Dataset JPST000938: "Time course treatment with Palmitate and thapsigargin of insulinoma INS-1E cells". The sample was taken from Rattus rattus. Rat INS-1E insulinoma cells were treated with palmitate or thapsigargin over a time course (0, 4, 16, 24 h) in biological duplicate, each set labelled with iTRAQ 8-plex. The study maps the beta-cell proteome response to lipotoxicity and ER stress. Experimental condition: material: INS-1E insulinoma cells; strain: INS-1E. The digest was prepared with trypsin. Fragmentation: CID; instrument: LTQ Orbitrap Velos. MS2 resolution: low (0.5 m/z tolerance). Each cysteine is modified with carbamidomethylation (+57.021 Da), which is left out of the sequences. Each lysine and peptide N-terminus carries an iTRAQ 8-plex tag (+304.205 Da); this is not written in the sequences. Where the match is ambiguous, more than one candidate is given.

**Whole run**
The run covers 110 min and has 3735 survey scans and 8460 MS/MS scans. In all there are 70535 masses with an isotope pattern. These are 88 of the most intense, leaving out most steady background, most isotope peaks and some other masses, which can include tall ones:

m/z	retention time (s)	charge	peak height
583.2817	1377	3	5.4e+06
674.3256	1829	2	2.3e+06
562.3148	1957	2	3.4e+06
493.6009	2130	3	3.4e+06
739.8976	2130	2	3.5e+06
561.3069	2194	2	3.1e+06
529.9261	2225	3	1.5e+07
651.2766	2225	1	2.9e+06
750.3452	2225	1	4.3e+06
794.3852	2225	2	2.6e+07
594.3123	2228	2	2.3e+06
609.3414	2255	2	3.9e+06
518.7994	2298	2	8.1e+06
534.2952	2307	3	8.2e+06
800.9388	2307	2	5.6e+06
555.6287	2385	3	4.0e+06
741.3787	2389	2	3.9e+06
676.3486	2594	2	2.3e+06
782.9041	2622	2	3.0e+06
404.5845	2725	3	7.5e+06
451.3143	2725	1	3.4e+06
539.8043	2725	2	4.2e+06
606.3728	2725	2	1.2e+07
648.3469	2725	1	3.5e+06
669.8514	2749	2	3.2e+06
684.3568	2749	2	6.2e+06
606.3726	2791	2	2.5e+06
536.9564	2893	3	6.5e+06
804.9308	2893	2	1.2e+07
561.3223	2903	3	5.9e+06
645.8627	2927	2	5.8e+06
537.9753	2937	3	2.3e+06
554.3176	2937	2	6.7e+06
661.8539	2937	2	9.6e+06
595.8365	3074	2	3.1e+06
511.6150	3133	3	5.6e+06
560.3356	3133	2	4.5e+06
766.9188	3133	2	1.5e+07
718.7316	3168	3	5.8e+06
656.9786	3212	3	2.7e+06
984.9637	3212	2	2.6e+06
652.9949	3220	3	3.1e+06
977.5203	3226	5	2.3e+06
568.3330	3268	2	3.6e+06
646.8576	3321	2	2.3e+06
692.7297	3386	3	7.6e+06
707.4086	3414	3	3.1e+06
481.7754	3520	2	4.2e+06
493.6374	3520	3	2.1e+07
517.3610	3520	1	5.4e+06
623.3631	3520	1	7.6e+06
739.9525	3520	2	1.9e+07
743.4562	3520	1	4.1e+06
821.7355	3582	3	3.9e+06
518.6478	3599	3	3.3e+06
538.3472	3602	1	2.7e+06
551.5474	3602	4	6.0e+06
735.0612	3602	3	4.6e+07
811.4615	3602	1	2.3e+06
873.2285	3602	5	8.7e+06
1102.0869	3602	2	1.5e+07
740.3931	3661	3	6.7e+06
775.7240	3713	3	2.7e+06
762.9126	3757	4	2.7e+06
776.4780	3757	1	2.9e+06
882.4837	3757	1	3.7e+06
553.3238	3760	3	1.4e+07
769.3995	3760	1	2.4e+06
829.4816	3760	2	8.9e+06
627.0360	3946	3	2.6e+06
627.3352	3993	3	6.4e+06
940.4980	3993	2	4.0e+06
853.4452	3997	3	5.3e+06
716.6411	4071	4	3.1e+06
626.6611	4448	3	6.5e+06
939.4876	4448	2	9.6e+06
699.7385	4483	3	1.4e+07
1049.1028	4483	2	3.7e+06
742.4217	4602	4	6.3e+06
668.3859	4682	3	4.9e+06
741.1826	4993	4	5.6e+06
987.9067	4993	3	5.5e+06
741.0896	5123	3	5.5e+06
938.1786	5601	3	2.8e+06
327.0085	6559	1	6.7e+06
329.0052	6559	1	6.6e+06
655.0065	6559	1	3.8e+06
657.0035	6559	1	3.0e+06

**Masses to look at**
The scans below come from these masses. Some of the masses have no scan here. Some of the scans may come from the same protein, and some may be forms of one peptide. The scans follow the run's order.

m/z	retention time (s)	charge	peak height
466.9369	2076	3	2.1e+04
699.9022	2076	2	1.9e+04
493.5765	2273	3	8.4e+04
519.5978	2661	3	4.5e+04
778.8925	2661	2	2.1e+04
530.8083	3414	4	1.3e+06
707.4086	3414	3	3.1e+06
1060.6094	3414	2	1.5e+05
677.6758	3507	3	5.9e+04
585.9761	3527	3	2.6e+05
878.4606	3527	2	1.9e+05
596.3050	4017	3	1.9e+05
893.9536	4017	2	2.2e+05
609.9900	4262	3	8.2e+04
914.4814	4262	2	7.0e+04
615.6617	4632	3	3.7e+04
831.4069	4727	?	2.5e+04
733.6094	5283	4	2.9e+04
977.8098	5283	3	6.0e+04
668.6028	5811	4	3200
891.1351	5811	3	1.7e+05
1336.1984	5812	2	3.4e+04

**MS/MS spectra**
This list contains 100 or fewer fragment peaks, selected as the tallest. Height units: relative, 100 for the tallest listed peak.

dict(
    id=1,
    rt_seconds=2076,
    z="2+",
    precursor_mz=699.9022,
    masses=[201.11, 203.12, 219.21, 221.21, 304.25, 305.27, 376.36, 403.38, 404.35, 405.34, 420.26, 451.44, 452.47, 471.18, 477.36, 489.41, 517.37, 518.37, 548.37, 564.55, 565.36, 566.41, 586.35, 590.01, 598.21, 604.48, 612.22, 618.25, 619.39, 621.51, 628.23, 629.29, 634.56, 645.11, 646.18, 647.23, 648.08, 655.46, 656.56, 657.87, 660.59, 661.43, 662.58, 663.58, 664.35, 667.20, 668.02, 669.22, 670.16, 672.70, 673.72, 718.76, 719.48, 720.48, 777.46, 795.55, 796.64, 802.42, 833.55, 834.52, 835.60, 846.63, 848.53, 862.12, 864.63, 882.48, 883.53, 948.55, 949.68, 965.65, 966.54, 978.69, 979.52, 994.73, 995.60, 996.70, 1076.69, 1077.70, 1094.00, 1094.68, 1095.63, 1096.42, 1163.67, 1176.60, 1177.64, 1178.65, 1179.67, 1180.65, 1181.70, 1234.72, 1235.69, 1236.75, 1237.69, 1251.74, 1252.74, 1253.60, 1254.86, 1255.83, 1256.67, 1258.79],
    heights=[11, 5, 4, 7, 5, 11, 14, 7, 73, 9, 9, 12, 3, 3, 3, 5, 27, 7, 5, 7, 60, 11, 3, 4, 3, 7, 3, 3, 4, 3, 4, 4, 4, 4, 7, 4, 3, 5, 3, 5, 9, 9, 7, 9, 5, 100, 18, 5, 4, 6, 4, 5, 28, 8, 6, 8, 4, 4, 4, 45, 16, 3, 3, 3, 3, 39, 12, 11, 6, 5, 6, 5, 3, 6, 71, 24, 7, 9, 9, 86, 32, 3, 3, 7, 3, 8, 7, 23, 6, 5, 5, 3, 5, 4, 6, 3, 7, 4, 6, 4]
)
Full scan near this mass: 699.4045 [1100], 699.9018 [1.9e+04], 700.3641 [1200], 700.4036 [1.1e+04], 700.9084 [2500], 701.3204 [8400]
Explained peaks:
m/z 376.36: a1
m/z 404.35: b1
m/z 405.34: b1 13C
m/z 451.44: y1
m/z 452.47: y1 13C
m/z 489.41: a2
m/z 517.37: b2
m/z 518.37: b2 13C
m/z 548.37: y2-NH3
m/z 565.36: y2
m/z 566.41: y2 13C
m/z 586.35: b3-H2O
m/z 604.48: b3
m/z 719.48: b4
m/z 720.48: b4 13C
m/z 777.46: y4-H2O
m/z 795.55: y4
m/z 796.64: y4 13C
m/z 834.52: b5
m/z 835.60: b5 13C
m/z 882.48: y5
m/z 883.53: y5 13C
m/z 948.55: b6
m/z 949.68: b6 13C
m/z 995.60: y6
m/z 996.70: y6 13C
Ranking:
* VISDDNK: 0.85

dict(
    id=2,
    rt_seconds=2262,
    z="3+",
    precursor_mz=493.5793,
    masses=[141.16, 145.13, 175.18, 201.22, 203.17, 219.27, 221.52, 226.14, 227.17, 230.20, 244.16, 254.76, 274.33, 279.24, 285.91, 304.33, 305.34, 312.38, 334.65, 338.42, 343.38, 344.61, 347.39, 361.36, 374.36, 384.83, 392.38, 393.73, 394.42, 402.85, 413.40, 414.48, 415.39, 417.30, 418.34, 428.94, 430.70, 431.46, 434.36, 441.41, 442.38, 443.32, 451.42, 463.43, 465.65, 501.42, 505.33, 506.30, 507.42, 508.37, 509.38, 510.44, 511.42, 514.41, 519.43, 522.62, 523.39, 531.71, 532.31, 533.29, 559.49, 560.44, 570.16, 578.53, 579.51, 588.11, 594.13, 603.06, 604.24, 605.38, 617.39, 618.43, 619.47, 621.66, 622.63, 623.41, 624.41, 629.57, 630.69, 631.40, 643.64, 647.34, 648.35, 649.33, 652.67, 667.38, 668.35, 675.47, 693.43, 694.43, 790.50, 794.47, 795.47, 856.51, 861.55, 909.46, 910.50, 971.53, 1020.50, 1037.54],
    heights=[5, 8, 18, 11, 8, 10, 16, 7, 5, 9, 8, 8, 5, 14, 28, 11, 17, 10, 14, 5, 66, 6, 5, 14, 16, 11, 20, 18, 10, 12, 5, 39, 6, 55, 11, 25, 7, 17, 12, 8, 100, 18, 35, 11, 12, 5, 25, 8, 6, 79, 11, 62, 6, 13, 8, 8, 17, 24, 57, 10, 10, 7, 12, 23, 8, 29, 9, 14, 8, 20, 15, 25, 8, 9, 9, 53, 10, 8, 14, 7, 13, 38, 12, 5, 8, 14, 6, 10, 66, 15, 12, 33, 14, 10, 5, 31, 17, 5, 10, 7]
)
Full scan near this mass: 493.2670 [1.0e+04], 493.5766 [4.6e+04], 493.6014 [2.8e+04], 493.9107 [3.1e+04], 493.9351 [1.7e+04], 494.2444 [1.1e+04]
Explained peaks:
m/z 175.18: y1
m/z 285.91: b2++
m/z 304.33: y2
m/z 343.38: b3++
m/z 414.48: a1
m/z 417.30: y3
m/z 418.34: y3 13C
m/z 442.38: b1
m/z 443.32: b1 13C
m/z 510.44: y8-H2O++
m/z 519.43: y8++
m/z 531.71: b6++
m/z 532.31: y4
m/z 533.29: y4 13C
m/z 647.34: y5
m/z 648.35: y5 13C
m/z 667.38: b3-H2O
m/z 794.47: y6
m/z 795.47: y6 13C
m/z 909.46: y7
m/z 910.50: y7 13C
m/z 1020.50: y8-NH3
m/z 1037.54: y8
Ranking:
* HQDFDDLER: 0.85

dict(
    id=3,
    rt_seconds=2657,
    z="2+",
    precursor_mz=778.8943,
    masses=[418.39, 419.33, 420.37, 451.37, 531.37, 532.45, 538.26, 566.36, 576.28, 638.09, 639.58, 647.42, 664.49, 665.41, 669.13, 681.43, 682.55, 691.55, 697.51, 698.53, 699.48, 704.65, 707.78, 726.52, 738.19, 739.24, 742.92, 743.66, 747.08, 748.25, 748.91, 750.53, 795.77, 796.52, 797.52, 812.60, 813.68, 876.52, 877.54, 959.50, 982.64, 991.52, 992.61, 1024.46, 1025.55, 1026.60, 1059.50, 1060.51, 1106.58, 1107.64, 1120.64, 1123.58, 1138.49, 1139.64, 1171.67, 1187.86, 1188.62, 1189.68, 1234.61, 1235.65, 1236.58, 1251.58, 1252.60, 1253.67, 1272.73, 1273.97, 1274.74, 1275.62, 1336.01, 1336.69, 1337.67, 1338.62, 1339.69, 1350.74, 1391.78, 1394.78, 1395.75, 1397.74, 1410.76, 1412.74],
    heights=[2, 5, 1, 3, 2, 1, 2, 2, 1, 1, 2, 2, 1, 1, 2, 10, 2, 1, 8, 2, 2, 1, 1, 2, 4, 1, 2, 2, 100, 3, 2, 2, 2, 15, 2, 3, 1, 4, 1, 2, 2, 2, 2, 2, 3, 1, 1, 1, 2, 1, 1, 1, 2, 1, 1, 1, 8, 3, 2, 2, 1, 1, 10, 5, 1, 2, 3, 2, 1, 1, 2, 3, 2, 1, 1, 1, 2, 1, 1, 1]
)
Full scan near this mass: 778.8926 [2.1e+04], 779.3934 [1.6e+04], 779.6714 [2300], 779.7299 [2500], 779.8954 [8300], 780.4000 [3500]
Explained peaks:
m/z 419.33: b1
m/z 420.37: b1 13C
m/z 451.37: y1
m/z 538.26: a2
m/z 681.43: b3
m/z 682.55: b3 13C
m/z 796.52: b4
m/z 797.52: b4 13C
m/z 876.52: y4
m/z 877.54: y4 13C
m/z 991.52: y5
m/z 992.61: y5 13C
m/z 1138.49: y6
m/z 1139.64: y6 13C
Ranking:
* NFDDYM[+15.9949]K: 0.90

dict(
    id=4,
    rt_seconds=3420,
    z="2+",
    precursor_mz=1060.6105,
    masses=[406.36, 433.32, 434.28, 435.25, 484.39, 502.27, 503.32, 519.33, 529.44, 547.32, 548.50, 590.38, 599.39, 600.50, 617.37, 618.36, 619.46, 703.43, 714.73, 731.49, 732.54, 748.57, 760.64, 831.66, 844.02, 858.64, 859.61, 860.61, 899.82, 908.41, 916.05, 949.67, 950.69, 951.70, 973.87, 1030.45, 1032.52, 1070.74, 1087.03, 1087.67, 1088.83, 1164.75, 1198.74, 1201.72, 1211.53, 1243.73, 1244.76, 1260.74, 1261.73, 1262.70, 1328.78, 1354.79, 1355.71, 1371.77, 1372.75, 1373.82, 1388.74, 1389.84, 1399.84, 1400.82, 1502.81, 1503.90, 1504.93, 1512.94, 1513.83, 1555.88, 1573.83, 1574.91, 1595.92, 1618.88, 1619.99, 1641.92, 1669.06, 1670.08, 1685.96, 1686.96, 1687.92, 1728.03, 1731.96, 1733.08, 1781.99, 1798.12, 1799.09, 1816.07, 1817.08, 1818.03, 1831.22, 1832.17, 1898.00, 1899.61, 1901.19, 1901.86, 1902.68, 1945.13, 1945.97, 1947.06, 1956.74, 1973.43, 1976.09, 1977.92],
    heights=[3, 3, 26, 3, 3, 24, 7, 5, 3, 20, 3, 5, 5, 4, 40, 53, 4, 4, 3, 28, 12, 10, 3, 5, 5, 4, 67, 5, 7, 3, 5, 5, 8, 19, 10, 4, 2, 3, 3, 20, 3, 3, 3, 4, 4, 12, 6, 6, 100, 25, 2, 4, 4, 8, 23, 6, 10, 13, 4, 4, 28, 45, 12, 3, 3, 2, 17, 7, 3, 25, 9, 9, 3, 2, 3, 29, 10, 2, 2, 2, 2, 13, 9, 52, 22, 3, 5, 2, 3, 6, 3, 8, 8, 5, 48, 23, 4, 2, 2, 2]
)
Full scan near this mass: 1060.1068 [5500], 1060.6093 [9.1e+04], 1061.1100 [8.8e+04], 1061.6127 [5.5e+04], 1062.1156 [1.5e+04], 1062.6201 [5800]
Explained peaks:
m/z 406.36: a1
m/z 434.28: b1
m/z 435.25: b1 13C
m/z 502.27: y4
m/z 503.32: y4 13C
m/z 519.33: a2
m/z 529.44: b2-H2O
m/z 547.32: b2
m/z 548.50: b2 13C
m/z 590.38: a3
m/z 599.39: y5-H2O
m/z 617.37: y5
m/z 618.36: b3
m/z 619.46: b3 13C
m/z 703.43: a4
m/z 731.49: b4
m/z 732.54: b4 13C
m/z 831.66: a5
m/z 844.02: y12++
m/z 859.61: b5
m/z 860.61: b5 13C
m/z 1164.75: y7
m/z 1243.73: y8-H2O
m/z 1261.73: y8
m/z 1262.70: y8 13C
m/z 1372.75: y9-NH3
m/z 1373.82: y9-NH3 13C
m/z 1388.74: b7
m/z 1389.84: y9
m/z 1502.81: y10
m/z 1503.90: b8
m/z 1504.93: b8 13C
m/z 1555.88: y11-H2O
m/z 1573.83: y11
m/z 1574.91: y11 13C
m/z 1618.88: b9
m/z 1619.99: b9 13C
m/z 1686.96: y12
m/z 1687.92: y12 13C
m/z 1731.96: b10
m/z 1733.08: b10 13C
m/z 1831.22: b11
m/z 1832.17: b11 13C
m/z 1945.97: b12
m/z 1947.06: b12 13C
Ranking:
* ELALQPKDDIVDR: 0.99

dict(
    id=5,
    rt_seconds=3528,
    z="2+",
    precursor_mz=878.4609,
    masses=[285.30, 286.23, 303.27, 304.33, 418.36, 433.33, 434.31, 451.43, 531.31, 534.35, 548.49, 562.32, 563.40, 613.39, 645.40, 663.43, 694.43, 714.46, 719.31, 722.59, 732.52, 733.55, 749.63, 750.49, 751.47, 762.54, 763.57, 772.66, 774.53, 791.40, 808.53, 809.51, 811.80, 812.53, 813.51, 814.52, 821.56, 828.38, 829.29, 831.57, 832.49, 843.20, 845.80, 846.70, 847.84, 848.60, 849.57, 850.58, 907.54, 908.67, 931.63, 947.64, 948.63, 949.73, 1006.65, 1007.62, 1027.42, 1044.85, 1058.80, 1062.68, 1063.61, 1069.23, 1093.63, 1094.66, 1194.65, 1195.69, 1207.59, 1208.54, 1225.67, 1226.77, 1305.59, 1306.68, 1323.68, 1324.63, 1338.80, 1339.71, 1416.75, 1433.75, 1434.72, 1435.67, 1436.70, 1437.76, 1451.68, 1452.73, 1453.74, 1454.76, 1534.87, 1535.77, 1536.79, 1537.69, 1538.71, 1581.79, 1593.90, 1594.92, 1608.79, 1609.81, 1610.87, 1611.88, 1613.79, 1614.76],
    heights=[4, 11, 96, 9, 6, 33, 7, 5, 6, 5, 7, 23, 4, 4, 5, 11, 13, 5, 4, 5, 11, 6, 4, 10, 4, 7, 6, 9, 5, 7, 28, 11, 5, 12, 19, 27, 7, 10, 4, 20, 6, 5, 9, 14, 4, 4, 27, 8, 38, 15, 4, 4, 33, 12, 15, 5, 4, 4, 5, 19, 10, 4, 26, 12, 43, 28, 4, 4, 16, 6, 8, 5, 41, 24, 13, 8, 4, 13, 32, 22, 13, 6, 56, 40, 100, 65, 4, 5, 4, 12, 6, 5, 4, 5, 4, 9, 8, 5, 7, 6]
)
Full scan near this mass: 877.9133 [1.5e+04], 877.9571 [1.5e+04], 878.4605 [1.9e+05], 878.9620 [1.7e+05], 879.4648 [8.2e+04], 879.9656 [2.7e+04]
Explained peaks:
m/z 285.30: y2-H2O
m/z 286.23: y2-NH3
m/z 303.27: y2
m/z 418.36: y3
m/z 433.33: b1
m/z 434.31: b1 13C
m/z 531.31: y4
m/z 534.35: a2
m/z 562.32: b2
m/z 563.40: b2 13C
m/z 645.40: b3-H2O
m/z 663.43: b3
m/z 694.43: y5
m/z 722.59: a4
m/z 732.52: b4-H2O
m/z 750.49: b4
m/z 751.47: b4 13C
m/z 791.40: y6-NH3
m/z 808.53: y6
m/z 809.51: y6 13C
m/z 821.56: a5
m/z 831.57: b5-H2O
m/z 849.57: b5
m/z 850.58: b5 13C
m/z 907.54: y7
m/z 908.67: y7 13C
m/z 931.63: b6-NH3
m/z 948.63: b6
m/z 949.73: b6 13C
m/z 1006.65: y8
m/z 1007.62: y8 13C
m/z 1062.68: b7
m/z 1063.61: b7 13C
m/z 1093.63: y9
m/z 1094.66: y9 13C
m/z 1194.65: y10
m/z 1195.69: y10 13C
m/z 1225.67: b8
m/z 1226.77: b8 13C
m/z 1323.68: y11
m/z 1324.63: y11 13C
m/z 1338.80: b9
m/z 1339.71: b9 13C
m/z 1453.74: b10
m/z 1454.76: b10 13C
m/z 1581.79: b11
Ranking:
* QETSVVNYIDQR: 0.99

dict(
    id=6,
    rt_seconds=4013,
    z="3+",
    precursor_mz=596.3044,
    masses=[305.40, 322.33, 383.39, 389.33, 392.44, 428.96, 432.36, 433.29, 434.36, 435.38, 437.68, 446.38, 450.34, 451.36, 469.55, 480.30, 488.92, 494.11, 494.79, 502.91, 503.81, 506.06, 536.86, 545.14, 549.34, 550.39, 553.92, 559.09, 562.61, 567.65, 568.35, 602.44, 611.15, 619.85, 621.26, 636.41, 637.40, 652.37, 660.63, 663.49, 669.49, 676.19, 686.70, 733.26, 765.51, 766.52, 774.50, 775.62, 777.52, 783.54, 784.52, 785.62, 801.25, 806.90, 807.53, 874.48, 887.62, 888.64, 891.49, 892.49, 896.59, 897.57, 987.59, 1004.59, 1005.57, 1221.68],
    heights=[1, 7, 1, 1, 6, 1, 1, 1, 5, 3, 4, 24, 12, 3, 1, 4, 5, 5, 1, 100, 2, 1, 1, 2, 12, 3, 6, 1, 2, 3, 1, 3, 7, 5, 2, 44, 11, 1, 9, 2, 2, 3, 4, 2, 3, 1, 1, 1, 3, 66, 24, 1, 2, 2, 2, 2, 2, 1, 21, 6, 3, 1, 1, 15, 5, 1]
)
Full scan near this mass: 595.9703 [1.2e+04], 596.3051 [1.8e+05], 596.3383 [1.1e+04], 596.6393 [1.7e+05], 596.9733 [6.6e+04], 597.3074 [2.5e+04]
Explained peaks:
m/z 322.33: y2
m/z 392.44: y6++
m/z 434.36: b1
m/z 446.38: b5++
m/z 450.34: y3
m/z 451.36: y3 13C
m/z 502.91: b6++
m/z 549.34: b2 or y4
m/z 553.92: y9-H2O++
m/z 636.41: y5
m/z 637.40: y5 13C
m/z 660.63: b9-H2O++
m/z 663.49: b3
m/z 765.51: y6-H2O
m/z 766.52: y6-H2O 13C
m/z 777.52: b4
m/z 783.54: y6
m/z 784.52: y6 13C
m/z 806.90: b11++
m/z 874.48: b5-NH3
m/z 891.49: b5
m/z 892.49: b5 13C
m/z 896.59: y7
m/z 897.57: y7 13C
m/z 1004.59: b6
m/z 1005.57: b6 13C
Ranking:
* EDNNNLFSVQFR: 0.99

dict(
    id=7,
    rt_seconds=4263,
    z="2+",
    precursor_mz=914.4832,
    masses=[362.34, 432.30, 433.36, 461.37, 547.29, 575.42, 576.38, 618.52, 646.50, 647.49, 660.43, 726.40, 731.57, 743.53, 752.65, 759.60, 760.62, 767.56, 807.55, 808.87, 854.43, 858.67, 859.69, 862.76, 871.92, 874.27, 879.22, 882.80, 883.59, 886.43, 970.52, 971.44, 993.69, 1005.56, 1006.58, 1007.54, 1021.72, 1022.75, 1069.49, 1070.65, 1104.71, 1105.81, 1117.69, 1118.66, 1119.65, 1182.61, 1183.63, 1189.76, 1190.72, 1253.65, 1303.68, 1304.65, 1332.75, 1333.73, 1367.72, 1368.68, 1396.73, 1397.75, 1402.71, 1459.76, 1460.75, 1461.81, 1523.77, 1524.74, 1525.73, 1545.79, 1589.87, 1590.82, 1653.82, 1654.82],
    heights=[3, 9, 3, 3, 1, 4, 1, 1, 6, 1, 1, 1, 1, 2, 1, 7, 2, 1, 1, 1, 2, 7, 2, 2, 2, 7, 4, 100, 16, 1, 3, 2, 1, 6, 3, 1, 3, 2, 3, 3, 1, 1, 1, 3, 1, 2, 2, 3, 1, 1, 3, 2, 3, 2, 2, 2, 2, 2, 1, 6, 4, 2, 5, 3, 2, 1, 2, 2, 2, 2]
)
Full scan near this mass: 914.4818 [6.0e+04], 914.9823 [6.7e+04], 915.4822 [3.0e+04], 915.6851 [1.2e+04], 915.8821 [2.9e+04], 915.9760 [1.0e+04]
Explained peaks:
m/z 362.34: b1
m/z 432.30: y4
m/z 461.37: b2
m/z 575.42: b3
m/z 576.38: b3 13C
m/z 646.50: b4
m/z 647.49: b4 13C
m/z 660.43: y6
m/z 759.60: b5
m/z 760.62: b5 13C
m/z 858.67: b6
m/z 859.69: b6 13C
m/z 970.52: y8
m/z 971.44: y8 13C
m/z 1021.72: b7
m/z 1022.75: b7 13C
m/z 1069.49: y9
m/z 1070.65: y9 13C
m/z 1367.72: y12
m/z 1368.68: y12 13C
m/z 1396.73: b10
m/z 1397.75: b10 13C
Ranking:
* GVNAIVYM[+15.9949]IDAADR: 0.99

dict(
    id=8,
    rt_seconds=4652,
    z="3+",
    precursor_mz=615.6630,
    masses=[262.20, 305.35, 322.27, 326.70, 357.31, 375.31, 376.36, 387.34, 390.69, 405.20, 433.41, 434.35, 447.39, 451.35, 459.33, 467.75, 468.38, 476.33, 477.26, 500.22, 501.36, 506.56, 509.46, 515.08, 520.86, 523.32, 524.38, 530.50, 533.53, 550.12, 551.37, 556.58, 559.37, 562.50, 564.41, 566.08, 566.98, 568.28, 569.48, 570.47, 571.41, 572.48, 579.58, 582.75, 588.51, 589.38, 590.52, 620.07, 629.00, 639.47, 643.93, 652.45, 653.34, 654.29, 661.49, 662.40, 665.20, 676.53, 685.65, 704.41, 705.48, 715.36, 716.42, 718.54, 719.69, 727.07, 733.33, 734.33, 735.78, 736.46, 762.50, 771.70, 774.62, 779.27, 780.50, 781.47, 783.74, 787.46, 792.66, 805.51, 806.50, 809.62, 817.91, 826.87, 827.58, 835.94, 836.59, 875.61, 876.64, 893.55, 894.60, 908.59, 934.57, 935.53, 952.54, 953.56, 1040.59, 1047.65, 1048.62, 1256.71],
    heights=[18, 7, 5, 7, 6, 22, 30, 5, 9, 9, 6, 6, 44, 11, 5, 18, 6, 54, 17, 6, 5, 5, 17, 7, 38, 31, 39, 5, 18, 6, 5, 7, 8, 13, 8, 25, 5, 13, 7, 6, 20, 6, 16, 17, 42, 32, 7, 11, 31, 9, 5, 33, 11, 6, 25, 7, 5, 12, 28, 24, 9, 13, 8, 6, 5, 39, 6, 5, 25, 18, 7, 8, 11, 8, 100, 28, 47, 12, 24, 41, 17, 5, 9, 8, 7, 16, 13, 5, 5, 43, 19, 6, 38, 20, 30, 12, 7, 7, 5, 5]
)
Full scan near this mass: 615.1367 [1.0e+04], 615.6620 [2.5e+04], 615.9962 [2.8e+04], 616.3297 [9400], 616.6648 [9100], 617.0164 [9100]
Explained peaks:
m/z 262.20: y2
m/z 357.31: y3-H2O
m/z 375.31: y3
m/z 376.36: b1
m/z 447.39: b5++
m/z 459.33: y4-NH3
m/z 467.75: y8-H2O++
m/z 476.33: y4
m/z 477.26: y4 13C
m/z 520.86: b6++
m/z 523.32: b2
m/z 533.53: y9++
m/z 562.50: b7-H2O++
m/z 571.41: b7++ or y5-H2O
m/z 589.38: y5
m/z 590.52: y5 13C
m/z 620.07: b8-H2O++
m/z 629.00: b8++
m/z 652.45: b3
m/z 653.34: b3 13C
m/z 676.53: b9-H2O++
m/z 685.65: b9++
m/z 704.41: y6
m/z 705.48: y6 13C
m/z 735.78: y12++ or b10++
m/z 762.50: b4-H2O
m/z 780.50: b4
m/z 781.47: b4 13C
m/z 783.74: b11-H2O++
m/z 787.46: y7-H2O
m/z 792.66: b11++
m/z 805.51: y7
m/z 806.50: y7 13C
m/z 835.94: b12++
m/z 875.61: b5-H2O
m/z 893.55: b5
m/z 894.60: b5 13C
m/z 952.54: y8
m/z 953.56: y8 13C
m/z 1040.59: b6
m/z 1047.65: y9-H2O
m/z 1256.71: b8
Ranking:
* AFEQLM[+15.9949]TDLTLSR: 0.99

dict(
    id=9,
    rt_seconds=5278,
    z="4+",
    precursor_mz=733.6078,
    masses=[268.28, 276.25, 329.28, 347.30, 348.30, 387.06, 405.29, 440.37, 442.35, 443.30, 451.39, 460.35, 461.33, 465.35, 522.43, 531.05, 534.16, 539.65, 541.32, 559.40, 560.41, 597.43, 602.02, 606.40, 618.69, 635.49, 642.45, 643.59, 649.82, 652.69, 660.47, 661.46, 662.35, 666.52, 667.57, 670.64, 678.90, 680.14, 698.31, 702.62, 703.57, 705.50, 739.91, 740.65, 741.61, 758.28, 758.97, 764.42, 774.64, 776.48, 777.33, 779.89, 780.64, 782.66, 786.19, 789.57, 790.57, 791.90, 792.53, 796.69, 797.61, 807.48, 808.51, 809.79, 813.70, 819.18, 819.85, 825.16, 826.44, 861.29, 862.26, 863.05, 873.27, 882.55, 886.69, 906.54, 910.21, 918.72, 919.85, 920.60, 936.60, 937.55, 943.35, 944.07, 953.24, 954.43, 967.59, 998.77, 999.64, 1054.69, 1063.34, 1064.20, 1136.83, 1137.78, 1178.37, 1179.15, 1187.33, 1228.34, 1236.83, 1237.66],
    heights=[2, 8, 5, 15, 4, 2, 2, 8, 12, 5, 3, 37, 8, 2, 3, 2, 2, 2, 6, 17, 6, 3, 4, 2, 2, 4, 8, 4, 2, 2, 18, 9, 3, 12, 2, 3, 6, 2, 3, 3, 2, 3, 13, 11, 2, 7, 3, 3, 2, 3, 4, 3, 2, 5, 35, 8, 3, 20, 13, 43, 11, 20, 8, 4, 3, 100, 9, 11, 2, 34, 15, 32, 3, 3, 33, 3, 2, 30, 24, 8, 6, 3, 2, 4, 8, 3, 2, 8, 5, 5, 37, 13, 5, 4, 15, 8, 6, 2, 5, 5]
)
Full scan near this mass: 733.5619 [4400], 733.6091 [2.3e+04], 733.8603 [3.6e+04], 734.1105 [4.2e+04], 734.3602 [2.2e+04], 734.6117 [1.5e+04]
Explained peaks:
m/z 276.25: y2
m/z 329.28: y3-H2O
m/z 347.30: y3
m/z 442.35: y4-H2O
m/z 460.35: y4
m/z 461.33: y4 13C
m/z 559.40: y5
m/z 560.41: y5 13C
m/z 642.45: y6-H2O
m/z 643.59: y6-H2O 13C
m/z 660.47: y6
m/z 661.46: y6 13C
m/z 666.52: b9++
m/z 705.50: b4
m/z 739.91: b10++
m/z 789.57: y7-H2O
m/z 791.90: y13-H2O++
m/z 792.53: b5
m/z 796.69: b11++
m/z 807.48: y7
m/z 808.51: y7 13C
m/z 861.29: b12++
m/z 918.72: b13++
m/z 936.60: y8
m/z 937.55: y8 13C
m/z 998.77: b14++
m/z 1063.34: b15++
m/z 1178.37: b17-H2O++
Ranking:
* ETGLSHLCEFIEDCEFTVLATR: 0.99

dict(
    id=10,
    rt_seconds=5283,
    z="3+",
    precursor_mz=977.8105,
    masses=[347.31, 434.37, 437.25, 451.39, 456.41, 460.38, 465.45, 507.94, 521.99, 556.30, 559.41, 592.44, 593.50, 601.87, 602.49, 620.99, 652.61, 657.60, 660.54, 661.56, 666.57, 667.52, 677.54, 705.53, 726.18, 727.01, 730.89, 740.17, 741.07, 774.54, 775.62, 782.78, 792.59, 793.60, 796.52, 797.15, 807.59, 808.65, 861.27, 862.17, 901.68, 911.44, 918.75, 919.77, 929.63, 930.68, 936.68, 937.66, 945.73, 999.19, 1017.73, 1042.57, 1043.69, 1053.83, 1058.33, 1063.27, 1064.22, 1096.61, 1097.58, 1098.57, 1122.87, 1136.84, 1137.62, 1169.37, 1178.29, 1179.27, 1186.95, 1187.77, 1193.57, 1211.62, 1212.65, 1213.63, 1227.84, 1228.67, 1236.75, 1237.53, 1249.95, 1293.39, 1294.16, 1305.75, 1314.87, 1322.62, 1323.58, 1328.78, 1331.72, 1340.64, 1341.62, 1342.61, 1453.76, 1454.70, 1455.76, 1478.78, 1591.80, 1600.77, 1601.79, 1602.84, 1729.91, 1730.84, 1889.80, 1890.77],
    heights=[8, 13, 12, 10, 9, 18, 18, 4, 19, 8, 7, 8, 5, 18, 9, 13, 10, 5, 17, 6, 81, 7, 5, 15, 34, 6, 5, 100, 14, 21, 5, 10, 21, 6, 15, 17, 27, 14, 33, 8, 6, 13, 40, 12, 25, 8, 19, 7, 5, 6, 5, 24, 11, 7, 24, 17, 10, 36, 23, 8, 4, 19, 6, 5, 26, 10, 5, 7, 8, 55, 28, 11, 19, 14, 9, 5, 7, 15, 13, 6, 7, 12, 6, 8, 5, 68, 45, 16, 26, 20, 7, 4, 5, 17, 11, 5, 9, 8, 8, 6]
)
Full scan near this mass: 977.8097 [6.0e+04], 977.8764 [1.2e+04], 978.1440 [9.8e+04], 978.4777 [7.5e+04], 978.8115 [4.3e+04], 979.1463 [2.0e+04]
The same neutral mass as scan 9, in a different charge state and at about the same time. Shared peaks include that scan's b13++, b15++, y3, y4, y5, y6, y7 and y8.
Explained peaks:
m/z 347.31: y3
m/z 434.37: b1
m/z 460.38: y4
m/z 465.45: b6++
m/z 521.99: b7++
m/z 559.41: y5
m/z 592.44: b3
m/z 601.87: b8++
m/z 660.54: y6
m/z 661.56: y6 13C
m/z 666.57: b9++
m/z 677.54: a4
m/z 705.53: b4
m/z 740.17: b10++
m/z 774.54: b5-H2O
m/z 775.62: b5-H2O 13C
m/z 792.59: b5
m/z 793.60: b5 13C
m/z 796.52: b11++
m/z 807.59: y7
m/z 808.65: y7 13C
m/z 861.27: b12++
m/z 918.75: b13++
m/z 929.63: b6
m/z 930.68: b6 13C
m/z 936.68: y8
m/z 937.66: y8 13C
m/z 945.73: y15++
m/z 1042.57: b7
m/z 1043.69: b7 13C
m/z 1063.27: b15++
m/z 1096.61: y9
m/z 1097.58: y9 13C
m/z 1136.84: b16++
m/z 1178.29: b17-H2O++
m/z 1193.57: y10-H2O
m/z 1211.62: y10
m/z 1212.65: y10 13C
m/z 1227.84: b18-H2O++
m/z 1236.75: b18++
m/z 1249.95: y21++
m/z 1293.39: b19++
m/z 1328.78: b20++
m/z 1331.72: b9
m/z 1340.64: y11
m/z 1341.62: y11 13C
m/z 1453.76: y12
m/z 1454.70: y12 13C
m/z 1478.78: b10
m/z 1591.80: b11
m/z 1600.77: y13
m/z 1601.79: y13 13C
m/z 1729.91: y14
m/z 1730.84: y14 13C
m/z 1889.80: y15
m/z 1890.77: y15 13C
Ranking:
* ETGLSHLCEFIEDCEFTVLATR: 0.99

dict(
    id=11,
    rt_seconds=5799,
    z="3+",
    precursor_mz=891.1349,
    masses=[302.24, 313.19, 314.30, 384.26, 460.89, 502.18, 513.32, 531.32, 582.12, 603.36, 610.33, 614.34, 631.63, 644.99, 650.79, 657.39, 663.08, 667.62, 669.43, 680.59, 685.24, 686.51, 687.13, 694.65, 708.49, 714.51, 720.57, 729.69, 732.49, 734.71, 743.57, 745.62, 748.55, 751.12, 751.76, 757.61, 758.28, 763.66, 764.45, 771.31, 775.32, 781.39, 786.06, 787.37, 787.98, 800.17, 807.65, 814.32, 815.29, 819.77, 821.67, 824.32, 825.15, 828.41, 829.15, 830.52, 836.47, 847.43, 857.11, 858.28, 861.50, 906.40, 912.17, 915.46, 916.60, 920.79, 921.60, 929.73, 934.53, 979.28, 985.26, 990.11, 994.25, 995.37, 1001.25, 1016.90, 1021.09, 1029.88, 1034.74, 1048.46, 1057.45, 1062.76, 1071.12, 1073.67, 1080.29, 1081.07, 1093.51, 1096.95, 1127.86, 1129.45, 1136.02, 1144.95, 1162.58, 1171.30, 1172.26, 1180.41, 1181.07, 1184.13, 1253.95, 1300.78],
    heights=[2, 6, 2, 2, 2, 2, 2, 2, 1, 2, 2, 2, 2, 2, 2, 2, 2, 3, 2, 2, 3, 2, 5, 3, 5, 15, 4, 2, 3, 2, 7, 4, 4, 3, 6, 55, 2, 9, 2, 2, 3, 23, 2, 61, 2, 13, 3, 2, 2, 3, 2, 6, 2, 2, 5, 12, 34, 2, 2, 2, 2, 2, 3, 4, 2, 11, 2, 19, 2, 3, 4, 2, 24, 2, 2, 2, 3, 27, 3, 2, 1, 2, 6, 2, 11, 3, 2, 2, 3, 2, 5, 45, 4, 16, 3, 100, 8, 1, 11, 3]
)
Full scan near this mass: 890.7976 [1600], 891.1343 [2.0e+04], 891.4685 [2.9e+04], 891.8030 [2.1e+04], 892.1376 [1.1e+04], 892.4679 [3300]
Explained peaks:
m/z 313.19: y2
m/z 384.26: y3
m/z 614.34: y5
m/z 685.24: y6
m/z 743.57: b10++
m/z 800.17: b11++
m/z 807.65: b4
m/z 814.32: y7
m/z 915.46: y8
m/z 916.60: y8 13C
m/z 920.79: b5 or b14-H2O++
m/z 929.73: b14++
m/z 994.25: b15++
m/z 1029.88: b16++
m/z 1034.74: b6
m/z 1080.29: b17++
m/z 1144.95: b18++
m/z 1162.58: b7
m/z 1171.30: b19-H2O++
m/z 1180.41: b19++
m/z 1253.95: b20++
Ranking:
* ILYLINQGEHLGTTEATEAFF: 0.99

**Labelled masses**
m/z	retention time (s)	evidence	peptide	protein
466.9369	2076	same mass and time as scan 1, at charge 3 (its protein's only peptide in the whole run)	VISDDNK	Pcdhb17 (rests on one peptide)
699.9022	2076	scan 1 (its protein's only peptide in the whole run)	VISDDNK	Pcdhb17 (rests on one peptide)
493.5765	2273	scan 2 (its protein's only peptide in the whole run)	HQDFDDLER	Kdm4b (rests on one peptide)
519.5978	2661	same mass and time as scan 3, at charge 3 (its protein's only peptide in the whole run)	NFDDYM[+15.9949]K	Fabp3 (or a close relative) (rests on one peptide)
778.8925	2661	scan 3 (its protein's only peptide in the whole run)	NFDDYM[+15.9949]K	Fabp3 (or a close relative) (rests on one peptide)
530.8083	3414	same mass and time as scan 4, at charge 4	ELALQPKDDIVDR	Gars1
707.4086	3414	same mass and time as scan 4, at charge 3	ELALQPKDDIVDR	Gars1
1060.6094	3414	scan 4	ELALQPKDDIVDR	Gars1
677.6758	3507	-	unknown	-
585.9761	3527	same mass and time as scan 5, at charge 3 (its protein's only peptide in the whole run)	QETSVVNYIDQR	Pacc1 (rests on one peptide)
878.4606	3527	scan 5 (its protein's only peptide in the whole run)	QETSVVNYIDQR	Pacc1 (rests on one peptide)
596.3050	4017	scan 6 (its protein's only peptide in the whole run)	EDNNNLFSVQFR	Pitrm1 (rests on one peptide)
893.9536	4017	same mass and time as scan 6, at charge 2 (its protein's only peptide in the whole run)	EDNNNLFSVQFR	Pitrm1 (rests on one peptide)
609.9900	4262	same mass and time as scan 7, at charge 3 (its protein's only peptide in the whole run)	GVNAIVYM[+15.9949]IDAADR	Arl8b (rests on one peptide)
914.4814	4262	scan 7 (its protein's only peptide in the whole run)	GVNAIVYM[+15.9949]IDAADR	Arl8b (rests on one peptide)
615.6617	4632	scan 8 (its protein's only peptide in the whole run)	AFEQLM[+15.9949]TDLTLSR	Crtc3 (rests on one peptide)
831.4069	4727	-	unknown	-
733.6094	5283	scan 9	ETGLSHLCEFIEDCEFTVLATR	Copg1
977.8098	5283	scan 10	ETGLSHLCEFIEDCEFTVLATR	Copg1
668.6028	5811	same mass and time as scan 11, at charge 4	ILYLINQGEHLGTTEATEAFF	Copg1
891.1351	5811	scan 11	ILYLINQGEHLGTTEATEAFF	Copg1
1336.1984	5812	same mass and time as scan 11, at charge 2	ILYLINQGEHLGTTEATEAFF	Copg1

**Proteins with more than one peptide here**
- Scans 9, 10 and 11: 2 peptides of Coatomer subunit gamma-1 (Copg1, Q4AEF8, Rattus norvegicus). These scans cover residues 51-71 and 433-454 of its 874 residues.